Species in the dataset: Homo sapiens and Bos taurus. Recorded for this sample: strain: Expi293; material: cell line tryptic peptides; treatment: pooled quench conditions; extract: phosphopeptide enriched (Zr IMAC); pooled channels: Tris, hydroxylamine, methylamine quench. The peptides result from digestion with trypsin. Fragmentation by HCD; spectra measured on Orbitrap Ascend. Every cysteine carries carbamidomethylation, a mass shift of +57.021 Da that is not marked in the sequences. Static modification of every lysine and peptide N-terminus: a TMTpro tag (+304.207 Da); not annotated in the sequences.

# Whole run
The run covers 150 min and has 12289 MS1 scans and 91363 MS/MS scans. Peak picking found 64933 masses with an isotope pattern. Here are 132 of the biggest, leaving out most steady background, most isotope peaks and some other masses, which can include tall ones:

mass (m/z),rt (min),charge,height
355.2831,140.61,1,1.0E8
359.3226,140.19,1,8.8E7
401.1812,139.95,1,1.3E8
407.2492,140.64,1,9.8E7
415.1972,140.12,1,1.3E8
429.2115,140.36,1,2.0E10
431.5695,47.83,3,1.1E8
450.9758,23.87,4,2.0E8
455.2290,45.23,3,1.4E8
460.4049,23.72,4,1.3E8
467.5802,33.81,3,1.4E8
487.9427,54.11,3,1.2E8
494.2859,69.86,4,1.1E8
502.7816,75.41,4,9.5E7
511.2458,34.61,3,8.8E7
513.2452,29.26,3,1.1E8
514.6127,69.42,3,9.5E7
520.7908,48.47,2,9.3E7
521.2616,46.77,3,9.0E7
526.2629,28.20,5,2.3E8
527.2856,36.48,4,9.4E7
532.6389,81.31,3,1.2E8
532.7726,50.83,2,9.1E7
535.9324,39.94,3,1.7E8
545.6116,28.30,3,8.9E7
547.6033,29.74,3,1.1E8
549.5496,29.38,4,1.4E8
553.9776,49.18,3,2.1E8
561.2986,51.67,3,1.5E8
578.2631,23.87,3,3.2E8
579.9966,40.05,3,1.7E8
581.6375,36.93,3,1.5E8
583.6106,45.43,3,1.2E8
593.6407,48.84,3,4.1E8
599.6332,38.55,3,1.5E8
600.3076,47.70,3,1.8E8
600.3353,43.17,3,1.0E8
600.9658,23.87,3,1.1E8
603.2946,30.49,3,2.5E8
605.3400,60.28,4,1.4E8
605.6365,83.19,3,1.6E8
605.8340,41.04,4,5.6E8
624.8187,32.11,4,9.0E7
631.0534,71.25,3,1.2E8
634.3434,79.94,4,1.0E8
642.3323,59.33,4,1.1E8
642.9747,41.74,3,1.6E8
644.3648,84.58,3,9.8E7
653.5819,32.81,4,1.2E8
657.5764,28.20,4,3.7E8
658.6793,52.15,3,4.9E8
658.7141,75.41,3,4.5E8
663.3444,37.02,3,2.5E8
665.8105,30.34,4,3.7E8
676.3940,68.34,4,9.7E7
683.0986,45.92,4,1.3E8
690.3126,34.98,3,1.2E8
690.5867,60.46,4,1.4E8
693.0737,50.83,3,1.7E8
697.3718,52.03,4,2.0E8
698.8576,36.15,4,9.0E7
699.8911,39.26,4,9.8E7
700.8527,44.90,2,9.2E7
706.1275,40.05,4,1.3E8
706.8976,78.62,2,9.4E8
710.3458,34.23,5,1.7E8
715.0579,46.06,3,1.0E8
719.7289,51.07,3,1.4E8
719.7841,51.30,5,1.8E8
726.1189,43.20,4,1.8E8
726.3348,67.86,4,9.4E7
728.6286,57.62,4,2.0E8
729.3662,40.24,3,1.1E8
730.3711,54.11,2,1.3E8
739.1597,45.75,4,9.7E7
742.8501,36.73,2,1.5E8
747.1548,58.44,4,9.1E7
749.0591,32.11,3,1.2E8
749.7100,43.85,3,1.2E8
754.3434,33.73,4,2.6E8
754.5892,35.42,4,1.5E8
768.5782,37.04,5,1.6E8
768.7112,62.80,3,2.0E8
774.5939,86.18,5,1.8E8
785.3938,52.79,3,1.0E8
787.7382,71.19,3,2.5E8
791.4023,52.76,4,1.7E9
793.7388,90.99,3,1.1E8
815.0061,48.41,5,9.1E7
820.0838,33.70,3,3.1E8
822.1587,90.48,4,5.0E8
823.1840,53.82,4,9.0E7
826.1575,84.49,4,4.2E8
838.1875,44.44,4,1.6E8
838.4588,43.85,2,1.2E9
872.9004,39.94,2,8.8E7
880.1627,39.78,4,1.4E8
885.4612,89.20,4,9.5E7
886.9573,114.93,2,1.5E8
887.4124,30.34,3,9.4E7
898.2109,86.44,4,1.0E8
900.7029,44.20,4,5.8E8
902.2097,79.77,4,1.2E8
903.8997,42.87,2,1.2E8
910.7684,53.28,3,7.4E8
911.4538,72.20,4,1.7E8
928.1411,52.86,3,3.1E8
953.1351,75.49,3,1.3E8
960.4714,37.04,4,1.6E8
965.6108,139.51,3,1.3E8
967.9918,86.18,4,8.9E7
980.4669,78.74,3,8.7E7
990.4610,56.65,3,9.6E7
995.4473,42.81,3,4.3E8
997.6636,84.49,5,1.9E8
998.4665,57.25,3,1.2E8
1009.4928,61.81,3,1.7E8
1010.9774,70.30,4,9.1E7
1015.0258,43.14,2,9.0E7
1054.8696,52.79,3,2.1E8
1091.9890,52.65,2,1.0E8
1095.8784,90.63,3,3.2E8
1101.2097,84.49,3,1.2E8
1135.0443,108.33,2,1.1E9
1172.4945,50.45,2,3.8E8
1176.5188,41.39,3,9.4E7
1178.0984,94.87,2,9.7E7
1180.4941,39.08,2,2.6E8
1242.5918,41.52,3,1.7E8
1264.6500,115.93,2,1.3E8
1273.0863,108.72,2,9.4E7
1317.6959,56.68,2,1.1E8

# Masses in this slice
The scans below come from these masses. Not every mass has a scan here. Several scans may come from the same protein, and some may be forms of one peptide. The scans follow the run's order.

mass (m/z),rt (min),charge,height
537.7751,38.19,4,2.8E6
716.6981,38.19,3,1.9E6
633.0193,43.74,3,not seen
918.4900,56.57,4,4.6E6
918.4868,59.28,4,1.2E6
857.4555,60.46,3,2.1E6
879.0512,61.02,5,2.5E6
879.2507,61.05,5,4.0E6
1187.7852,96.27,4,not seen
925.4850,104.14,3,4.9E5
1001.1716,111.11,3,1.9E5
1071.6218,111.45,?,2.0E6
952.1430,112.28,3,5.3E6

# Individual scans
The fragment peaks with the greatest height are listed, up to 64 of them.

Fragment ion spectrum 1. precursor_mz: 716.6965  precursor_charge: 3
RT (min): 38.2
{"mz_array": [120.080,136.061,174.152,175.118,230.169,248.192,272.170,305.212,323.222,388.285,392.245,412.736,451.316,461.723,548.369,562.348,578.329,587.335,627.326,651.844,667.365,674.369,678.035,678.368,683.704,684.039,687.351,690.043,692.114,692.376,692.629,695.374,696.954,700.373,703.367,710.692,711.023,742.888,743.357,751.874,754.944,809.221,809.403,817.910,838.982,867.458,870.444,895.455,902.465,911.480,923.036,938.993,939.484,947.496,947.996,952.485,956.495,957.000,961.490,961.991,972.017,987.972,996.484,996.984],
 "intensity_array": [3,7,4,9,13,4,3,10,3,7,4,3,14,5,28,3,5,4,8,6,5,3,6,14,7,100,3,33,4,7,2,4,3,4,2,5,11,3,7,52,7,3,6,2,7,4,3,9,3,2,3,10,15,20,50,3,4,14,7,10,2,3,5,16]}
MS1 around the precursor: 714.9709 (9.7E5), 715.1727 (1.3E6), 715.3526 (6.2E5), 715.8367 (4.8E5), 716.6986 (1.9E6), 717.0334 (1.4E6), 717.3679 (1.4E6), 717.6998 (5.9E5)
Peak identities:
  305.212 tag ion
  451.316 y_1
  548.369 y_2
  578.329 y_8-H3PO4++
  651.844 b_9++
  684.039 precursor-H3PO4+++
  710.692 precursor-H2O+++
  711.023 precursor-NH3+++
  751.874 b_11-H3PO4++
  867.458 a_5
  895.455 b_5
  952.485 b_6
Possible identities: {"RMSSEGPPRMS[+79.9663]PK": 0.90}
Protein: Ataxin-2 (ATXN2, Q99700)

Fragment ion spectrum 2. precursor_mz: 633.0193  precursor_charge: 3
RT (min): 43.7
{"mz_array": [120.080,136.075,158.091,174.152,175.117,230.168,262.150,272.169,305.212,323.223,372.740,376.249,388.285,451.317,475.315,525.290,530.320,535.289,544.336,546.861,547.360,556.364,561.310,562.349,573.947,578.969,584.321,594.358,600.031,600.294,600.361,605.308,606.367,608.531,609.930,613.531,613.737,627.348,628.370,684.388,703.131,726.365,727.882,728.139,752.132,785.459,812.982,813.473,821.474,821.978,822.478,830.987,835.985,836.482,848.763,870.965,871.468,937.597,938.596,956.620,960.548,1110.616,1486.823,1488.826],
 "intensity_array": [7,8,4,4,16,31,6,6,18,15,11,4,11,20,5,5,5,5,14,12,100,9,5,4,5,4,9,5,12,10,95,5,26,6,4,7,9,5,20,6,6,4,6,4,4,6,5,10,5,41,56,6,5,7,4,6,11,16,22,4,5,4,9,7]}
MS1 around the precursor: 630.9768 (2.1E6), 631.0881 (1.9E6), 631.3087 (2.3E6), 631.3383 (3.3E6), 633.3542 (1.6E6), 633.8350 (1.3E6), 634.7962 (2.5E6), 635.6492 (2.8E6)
Peak identities:
  305.212 tag ion
  372.740 y_3++
  451.317 y_1
  475.315 b_2
  544.336 b_3-H3PO4
  600.361 precursor-H3PO4+++
  627.348 precursor-NH3+++
  628.370 y_8++
  960.548 y_5
Possible identities: {"GIS[+79.9663]PVVSEHRK": 0.99}
Protein: Ataxin-2 (ATXN2, Q99700)

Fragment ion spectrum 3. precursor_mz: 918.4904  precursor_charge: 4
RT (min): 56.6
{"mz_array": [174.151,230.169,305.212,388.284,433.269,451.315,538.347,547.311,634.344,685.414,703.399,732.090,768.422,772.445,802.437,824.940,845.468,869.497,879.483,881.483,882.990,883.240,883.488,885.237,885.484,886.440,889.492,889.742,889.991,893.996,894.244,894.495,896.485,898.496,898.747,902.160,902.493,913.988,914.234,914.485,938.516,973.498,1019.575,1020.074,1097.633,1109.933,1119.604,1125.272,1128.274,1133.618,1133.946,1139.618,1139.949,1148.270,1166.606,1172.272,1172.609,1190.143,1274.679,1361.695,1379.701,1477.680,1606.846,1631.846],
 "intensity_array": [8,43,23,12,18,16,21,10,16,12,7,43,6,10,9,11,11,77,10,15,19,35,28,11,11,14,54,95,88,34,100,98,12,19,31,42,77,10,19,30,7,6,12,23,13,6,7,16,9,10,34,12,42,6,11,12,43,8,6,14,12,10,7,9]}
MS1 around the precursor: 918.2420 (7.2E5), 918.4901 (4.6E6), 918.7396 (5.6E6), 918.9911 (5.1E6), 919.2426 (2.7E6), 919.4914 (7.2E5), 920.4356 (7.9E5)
Peak identities:
  305.212 tag ion
  433.269 b_1
  451.315 y_1
  538.347 y_2
  547.311 b_2
  634.344 b_3
  685.414 y_3
  703.399 b_8++
  732.090 b_12+++
  772.445 y_4
  802.437 b_5
  824.940 b_10++
  845.468 b_15+++
  869.497 y_5
  881.483 b_11++
  893.996 precursor-H3PO4++++
  894.244 precursor-H3PO4++++ 13C
  894.495 precursor-H3PO4++++ 13C2
  913.988 precursor-H2O++++
  914.234 precursor-NH3++++
  914.485 precursor-NH3++++ 13C
  938.516 y_6-H3PO4
  973.498 b_7
  1020.074 y_13-H3PO4++
  1097.633 b_12++
  1379.701 y_10-H3PO4
  1477.680 y_10
  1631.846 b_10-NH3
Possible identities: {"QNSPAGNKENIKPNETS[+79.9663]PSFSK": 0.95}
Protein: Ataxin-2 (ATXN2, Q99700)

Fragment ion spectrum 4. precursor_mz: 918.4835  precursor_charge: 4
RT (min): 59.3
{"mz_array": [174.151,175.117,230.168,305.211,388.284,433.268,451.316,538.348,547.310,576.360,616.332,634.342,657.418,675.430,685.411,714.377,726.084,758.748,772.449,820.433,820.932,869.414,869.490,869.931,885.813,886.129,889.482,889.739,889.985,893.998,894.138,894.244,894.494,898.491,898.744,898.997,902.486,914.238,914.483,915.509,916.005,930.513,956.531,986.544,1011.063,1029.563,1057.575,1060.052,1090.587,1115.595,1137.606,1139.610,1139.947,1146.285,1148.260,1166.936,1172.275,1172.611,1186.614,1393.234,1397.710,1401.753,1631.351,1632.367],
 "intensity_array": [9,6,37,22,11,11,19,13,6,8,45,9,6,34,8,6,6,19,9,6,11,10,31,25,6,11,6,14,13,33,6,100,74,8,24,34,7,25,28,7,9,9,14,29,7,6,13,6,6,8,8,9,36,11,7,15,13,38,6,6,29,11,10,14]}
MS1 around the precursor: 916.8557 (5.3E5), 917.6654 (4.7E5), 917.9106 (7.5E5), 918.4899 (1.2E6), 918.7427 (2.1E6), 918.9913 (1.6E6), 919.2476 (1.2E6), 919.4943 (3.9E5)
The same precursor as scan 3, but 3 min later. A modification may sit on another residue here, which would move the fragments between the two sites. Shared peaks include scan 3's b_1, b_2, y_1, y_2, y_3, y_4 and y_5.
Peak identities:
  305.211 tag ion
  433.268 b_1
  451.316 y_1
  538.348 y_2
  547.310 b_2
  616.332 b_3-H3PO4
  685.411 y_3
  758.748 b_12+++
  772.449 y_4
  869.490 y_5
  893.998 precursor-H3PO4++++
  894.244 precursor-H3PO4++++ 13C
  894.494 precursor-H3PO4++++ 13C2
  914.238 precursor-NH3++++
  914.483 precursor-NH3++++ 13C
  915.509 y_11++
  916.005 y_11++ 13C
  930.513 y_17+++
  956.531 y_6
  986.544 y_19+++
  1057.575 y_7
  1137.606 b_12++
  1186.614 y_8
  1397.710 y_10
Possible identities: {"QNS[+79.9663]PAGNKENIKPNETSPSFSK": 0.99}
Protein: Ataxin-2 (ATXN2, Q99700)

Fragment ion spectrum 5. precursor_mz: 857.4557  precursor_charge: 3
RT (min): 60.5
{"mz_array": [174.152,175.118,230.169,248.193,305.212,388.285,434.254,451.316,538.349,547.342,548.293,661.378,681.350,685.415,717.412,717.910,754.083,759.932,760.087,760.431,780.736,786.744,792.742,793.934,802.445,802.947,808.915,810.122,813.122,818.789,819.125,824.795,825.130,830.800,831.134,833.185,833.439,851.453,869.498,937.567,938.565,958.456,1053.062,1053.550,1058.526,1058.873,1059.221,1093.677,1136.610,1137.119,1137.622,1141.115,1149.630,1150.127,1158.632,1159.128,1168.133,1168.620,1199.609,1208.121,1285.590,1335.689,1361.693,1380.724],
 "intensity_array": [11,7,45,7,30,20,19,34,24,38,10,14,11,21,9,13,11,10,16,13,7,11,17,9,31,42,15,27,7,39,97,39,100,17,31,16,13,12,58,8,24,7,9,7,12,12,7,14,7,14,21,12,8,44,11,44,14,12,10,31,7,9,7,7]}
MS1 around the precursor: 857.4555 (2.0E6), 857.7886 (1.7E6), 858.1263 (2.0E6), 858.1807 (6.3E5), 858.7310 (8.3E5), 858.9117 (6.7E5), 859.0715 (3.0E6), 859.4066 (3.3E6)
Against scan 4, the neutral mass is about 1100.56 Da lighter. Recurring here: that scan's y_1, y_2, y_3 and y_5.
Peak identities:
  305.212 tag ion
  434.254 b_1
  451.316 y_1
  538.349 y_2
  547.342 b_4++
  548.293 b_2
  661.378 b_3
  685.415 y_3
  717.412 b_7++
  717.910 b_7++ 13C
  802.445 b_9-H3PO4++
  802.947 b_9-H3PO4++ 13C
  824.795 precursor-H3PO4+++
  825.130 precursor-H3PO4+++ 13C
  851.453 precursor-H2O+++
  869.498 y_5
  1093.677 b_4
Possible identities: {"ENIKPNETS[+79.9663]PSFSK": 0.85, "ENIKPNET[+79.9663]SPSFSK": 0.10}
These differ only in where the modification sits.
Protein: Ataxin-2 (ATXN2, Q99700)

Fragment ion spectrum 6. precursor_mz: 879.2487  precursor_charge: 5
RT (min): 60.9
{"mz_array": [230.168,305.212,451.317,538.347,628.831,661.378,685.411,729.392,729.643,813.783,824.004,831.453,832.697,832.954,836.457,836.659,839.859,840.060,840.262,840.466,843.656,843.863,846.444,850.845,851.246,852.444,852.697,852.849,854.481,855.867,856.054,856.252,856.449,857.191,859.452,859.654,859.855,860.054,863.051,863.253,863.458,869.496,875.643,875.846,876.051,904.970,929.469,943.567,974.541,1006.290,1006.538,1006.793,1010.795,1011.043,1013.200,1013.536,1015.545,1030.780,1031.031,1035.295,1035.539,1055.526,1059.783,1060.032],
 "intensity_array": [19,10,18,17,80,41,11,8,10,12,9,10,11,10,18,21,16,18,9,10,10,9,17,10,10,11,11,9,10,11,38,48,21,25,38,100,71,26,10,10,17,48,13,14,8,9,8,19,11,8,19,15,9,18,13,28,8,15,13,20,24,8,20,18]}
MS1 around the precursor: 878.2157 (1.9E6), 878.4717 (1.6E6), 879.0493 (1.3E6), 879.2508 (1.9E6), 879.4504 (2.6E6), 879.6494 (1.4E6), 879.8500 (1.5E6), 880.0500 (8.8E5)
Peak identities:
  305.212 tag ion
  451.317 y_1
  538.347 y_2
  628.831 b_8-H3PO4++
  661.378 b_3
  685.411 y_3
  859.452 precursor-H3PO4^5
  859.654 precursor-H3PO4^5 13C
  859.855 precursor-H3PO4^5 13C2
  860.054 precursor-H3PO4^5 13C3
  869.496 y_5
  875.643 precursor-NH3^5
  875.846 precursor-NH3^5 13C
  876.051 precursor-NH3^5 13C2
  1013.200 y_19+++
  1013.536 y_19+++ 13C
Possible identities: {"LQDQRQNS[+79.9663]PAGNKENIKPNETS[+79.9663]PSFSK isolated at M+1": 0.50, "LQDQRQNS[+79.9663]PAGNKENIKPNET[+79.9663]SPSFSK isolated at M+1": 0.05}
These differ only in where the modification sits.
Protein: Ataxin-2 (ATXN2, Q99700), if the peptide is right

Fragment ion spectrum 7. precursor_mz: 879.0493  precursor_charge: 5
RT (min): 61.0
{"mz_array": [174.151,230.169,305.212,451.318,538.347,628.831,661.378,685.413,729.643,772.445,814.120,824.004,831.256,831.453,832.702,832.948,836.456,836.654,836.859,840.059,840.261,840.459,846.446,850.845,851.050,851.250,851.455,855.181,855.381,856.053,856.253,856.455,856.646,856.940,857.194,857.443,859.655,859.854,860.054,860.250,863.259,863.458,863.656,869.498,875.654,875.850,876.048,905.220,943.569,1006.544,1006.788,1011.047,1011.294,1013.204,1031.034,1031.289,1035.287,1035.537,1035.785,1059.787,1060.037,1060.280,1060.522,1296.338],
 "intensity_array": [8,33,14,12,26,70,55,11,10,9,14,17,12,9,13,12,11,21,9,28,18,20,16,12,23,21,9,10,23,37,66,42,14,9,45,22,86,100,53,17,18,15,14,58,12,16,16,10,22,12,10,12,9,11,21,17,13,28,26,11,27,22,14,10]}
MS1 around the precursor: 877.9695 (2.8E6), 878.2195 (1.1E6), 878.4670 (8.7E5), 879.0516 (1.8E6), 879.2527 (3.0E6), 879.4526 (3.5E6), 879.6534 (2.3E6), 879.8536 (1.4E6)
Relative to scan 3, the neutral mass is about 720.28 Da heavier. The peaks in common include that scan's y_1, y_2, y_3, y_4 and y_5.
Peak identities:
  305.212 tag ion
  451.318 y_1
  538.347 y_2
  628.831 b_8-H3PO4++
  661.378 b_3
  685.413 y_3
  772.445 y_4
  869.498 y_5
  1013.204 y_19+++
Possible identities: {"LQDQRQNS[+79.9663]PAGNKENIKPNETS[+79.9663]PSFSK": 0.80, "LQDQRQNS[+79.9663]PAGNKENIKPNET[+79.9663]SPSFSK": 0.10}
These differ only in where the modification sits.
Protein: Ataxin-2 (ATXN2, Q99700)

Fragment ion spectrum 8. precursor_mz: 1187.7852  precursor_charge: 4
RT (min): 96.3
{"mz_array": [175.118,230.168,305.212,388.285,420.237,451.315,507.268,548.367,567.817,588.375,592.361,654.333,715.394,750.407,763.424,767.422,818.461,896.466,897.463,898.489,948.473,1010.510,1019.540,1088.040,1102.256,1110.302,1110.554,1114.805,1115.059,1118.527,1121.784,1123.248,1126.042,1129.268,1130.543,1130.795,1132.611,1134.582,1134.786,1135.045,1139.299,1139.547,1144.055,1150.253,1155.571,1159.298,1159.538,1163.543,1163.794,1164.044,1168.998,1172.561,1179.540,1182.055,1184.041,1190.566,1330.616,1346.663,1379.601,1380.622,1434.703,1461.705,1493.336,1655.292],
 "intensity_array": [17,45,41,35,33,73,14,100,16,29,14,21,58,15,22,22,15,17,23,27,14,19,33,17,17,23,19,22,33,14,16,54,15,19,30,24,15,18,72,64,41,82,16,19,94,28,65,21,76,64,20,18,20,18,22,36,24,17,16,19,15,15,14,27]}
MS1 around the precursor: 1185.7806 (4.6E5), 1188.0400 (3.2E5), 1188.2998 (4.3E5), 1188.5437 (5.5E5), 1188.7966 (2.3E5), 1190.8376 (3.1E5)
Peak identities:
  305.212 tag ion
  420.237 b_1
  451.315 y_1
  507.268 b_2
  588.375 y_2
  654.333 b_3
  715.394 y_10++
  767.422 b_4
  818.461 y_4
  896.466 b_5
  898.489 y_14-H3PO4++
  1010.510 b_6
  1019.540 y_6
  1088.040 y_17-NH3++
  1132.611 y_7
Possible identities: {"DSFIENS[+79.9663]S[+79.9663]SNCTSGSSKPNSPSIS[+79.9663]PSILSNTEHK": 0.20, "DSFIENS[+79.9663]SS[+79.9663]NCTSGSSKPNSPSIS[+79.9663]PSILSNTEHK": 0.20, "DSFIENSS[+79.9663]S[+79.9663]NCTSGSSKPNSPSIS[+79.9663]PSILSNTEHK": 0.15, "DSFIENS[+79.9663]S[+79.9663]SNCTSGSSKPNSPS[+79.9663]ISPSILSNTEHK": 0.05}
These differ only in where the modification sits.
Protein: Ataxin-2 (ATXN2, Q99700), if the peptide is right

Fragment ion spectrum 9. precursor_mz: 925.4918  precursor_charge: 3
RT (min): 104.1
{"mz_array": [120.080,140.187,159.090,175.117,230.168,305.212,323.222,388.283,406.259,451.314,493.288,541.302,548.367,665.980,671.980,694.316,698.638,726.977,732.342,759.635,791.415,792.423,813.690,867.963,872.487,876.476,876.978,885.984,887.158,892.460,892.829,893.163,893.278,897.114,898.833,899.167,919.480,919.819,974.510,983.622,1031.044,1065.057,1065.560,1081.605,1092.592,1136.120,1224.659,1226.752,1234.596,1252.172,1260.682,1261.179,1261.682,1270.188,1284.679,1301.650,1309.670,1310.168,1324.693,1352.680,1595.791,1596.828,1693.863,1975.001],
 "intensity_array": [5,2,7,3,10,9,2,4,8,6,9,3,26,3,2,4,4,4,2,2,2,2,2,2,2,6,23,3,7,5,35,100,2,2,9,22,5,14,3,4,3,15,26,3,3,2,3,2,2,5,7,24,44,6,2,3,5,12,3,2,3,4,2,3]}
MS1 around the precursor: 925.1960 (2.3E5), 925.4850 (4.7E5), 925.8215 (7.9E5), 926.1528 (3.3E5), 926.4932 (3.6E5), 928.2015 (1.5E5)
Peak identities:
  159.090 Imm-W
  305.212 tag ion
  406.259 b_1
  451.314 y_1
  493.288 b_2
  541.302 y_6++
  548.367 y_2
  791.415 b_6
  892.460 b_7
  892.829 precursor-H3PO4+++
  893.163 precursor-H3PO4+++ 13C
  919.480 precursor-H2O+++
  919.819 precursor-NH3+++
  983.622 y_6-H3PO4
  1065.057 b_19-H3PO4++
  1065.560 b_19-H3PO4++ 13C
  1081.605 y_6
  1092.592 y_19-H3PO4++
  1136.120 y_20-H3PO4++
  1226.752 y_9-H3PO4
  1234.596 b_10-H2O
  1693.863 b_15
Possible identities: {"TSPSGGTWSSVVSGVPRLS[+79.9663]PK": 0.90}
Protein: Ataxin-2 (ATXN2, Q99700)

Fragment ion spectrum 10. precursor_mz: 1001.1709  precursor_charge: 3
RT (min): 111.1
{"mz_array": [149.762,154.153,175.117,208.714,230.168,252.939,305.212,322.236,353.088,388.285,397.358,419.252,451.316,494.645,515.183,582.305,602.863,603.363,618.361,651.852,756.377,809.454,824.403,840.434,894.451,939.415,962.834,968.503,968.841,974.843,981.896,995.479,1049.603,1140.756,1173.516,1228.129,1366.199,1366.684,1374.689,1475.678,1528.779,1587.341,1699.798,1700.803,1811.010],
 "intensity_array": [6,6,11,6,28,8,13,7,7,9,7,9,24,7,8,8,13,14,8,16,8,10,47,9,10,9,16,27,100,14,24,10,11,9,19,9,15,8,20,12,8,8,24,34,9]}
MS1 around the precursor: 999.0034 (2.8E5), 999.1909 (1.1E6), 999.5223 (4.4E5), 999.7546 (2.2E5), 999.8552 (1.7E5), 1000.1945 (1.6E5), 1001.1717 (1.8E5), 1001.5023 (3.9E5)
Peak identities:
  175.117 y_1
  305.212 tag ion
  419.252 b_1
  602.863 b_6-H3PO4++
  603.363 b_6-H3PO4++ 13C
  651.852 b_6++
  809.454 b_10-H3PO4++
  824.403 y_7
  968.503 precursor-H3PO4+++
  995.479 precursor-NH3+++
  1173.516 y_10
  1699.798 y_15
  1700.803 y_15 13C
Possible identities: {"NS[+79.9663]NKGLPQSTISFDGIYANMR": 0.90}
Protein: Ataxin-2 (ATXN2, Q99700)

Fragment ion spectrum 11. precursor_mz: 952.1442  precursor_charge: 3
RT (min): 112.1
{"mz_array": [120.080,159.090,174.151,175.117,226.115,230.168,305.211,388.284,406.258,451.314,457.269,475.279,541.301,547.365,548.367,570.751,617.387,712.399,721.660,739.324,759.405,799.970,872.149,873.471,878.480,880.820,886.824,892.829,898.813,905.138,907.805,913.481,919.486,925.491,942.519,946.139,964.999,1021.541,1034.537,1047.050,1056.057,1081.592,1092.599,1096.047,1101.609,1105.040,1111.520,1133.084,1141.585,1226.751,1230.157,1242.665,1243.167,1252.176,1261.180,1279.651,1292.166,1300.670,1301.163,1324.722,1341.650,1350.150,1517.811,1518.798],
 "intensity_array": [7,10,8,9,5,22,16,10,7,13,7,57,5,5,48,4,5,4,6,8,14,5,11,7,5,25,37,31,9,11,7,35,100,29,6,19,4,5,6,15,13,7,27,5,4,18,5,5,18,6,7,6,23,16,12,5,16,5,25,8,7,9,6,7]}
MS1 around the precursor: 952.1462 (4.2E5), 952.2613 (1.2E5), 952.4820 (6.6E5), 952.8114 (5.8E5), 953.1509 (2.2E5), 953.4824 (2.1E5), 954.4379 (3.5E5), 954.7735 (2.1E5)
Relative to scan 9, this peptide measures about 79.96 Da heavier. Shared peaks include scan 9's b_1, y_1, y_2, y_6 and y_6++.
Peak identities:
  159.090 Imm-W
  305.211 tag ion
  406.258 b_1
  451.314 y_1
  475.279 b_2-H3PO4
  541.301 y_6++
  548.367 y_2
  617.387 y_3-H3PO4
  712.399 y_10++
  739.324 b_4-H2O
  799.970 y_13-H3PO4++
  919.486 precursor-H3PO4+++
  946.139 precursor-H2O+++
  964.999 b_17-H3PO4++
  1021.541 b_18-H3PO4++
  1081.592 y_6
  1092.599 y_19-H3PO4++
  1105.040 b_19-H3PO4++
  1133.084 y_19-NH3++
  1141.585 y_19++
  1226.751 y_9-H3PO4
  1324.722 y_9
Possible identities: {"TS[+79.9663]PSGGTWSSVVSGVPRLS[+79.9663]PK": 0.98}
Protein: Ataxin-2 (ATXN2, Q99700)

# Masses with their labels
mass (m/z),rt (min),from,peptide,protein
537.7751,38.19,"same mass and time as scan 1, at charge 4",RMSSEGPPRMS[+79.9663]PK,ATXN2
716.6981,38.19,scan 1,RMSSEGPPRMS[+79.9663]PK,ATXN2
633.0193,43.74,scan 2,GIS[+79.9663]PVVSEHRK,ATXN2
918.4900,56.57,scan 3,QNSPAGNKENIKPNETS[+79.9663]PSFSK,ATXN2
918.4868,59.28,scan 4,QNS[+79.9663]PAGNKENIKPNETSPSFSK,ATXN2
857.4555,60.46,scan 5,ENIKPNETS[+79.9663]PSFSK (site uncertain),ATXN2
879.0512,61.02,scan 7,LQDQRQNS[+79.9663]PAGNKENIKPNETS[+79.9663]PSFSK (site uncertain),ATXN2
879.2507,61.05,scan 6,LQDQRQNS[+79.9663]PAGNKENIKPNETS[+79.9663]PSFSK isolated at M+1 (only a guess),"ATXN2, if the peptide is right"
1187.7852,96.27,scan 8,DSFIENS[+79.9663]S[+79.9663]SNCTSGSSKPNSPSIS[+79.9663]PSILSNTEHK (only a guess),"ATXN2, if the peptide is right"
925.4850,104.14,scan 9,TSPSGGTWSSVVSGVPRLS[+79.9663]PK,ATXN2
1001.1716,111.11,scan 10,NS[+79.9663]NKGLPQSTISFDGIYANMR,ATXN2
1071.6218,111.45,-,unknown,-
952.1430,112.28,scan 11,TS[+79.9663]PSGGTWSSVVSGVPRLS[+79.9663]PK,ATXN2

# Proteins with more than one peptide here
- Scans 1, 2, 3, 4, 5, 7, 9, 10 and 11: 7 peptides of Ataxin-2 (ATXN2, Q99700). These scans cover residues 247-267, 614-626, 666-686, 751-777 and 782-792 of its 1313 residues. Scans 6 and 8 may belong here too.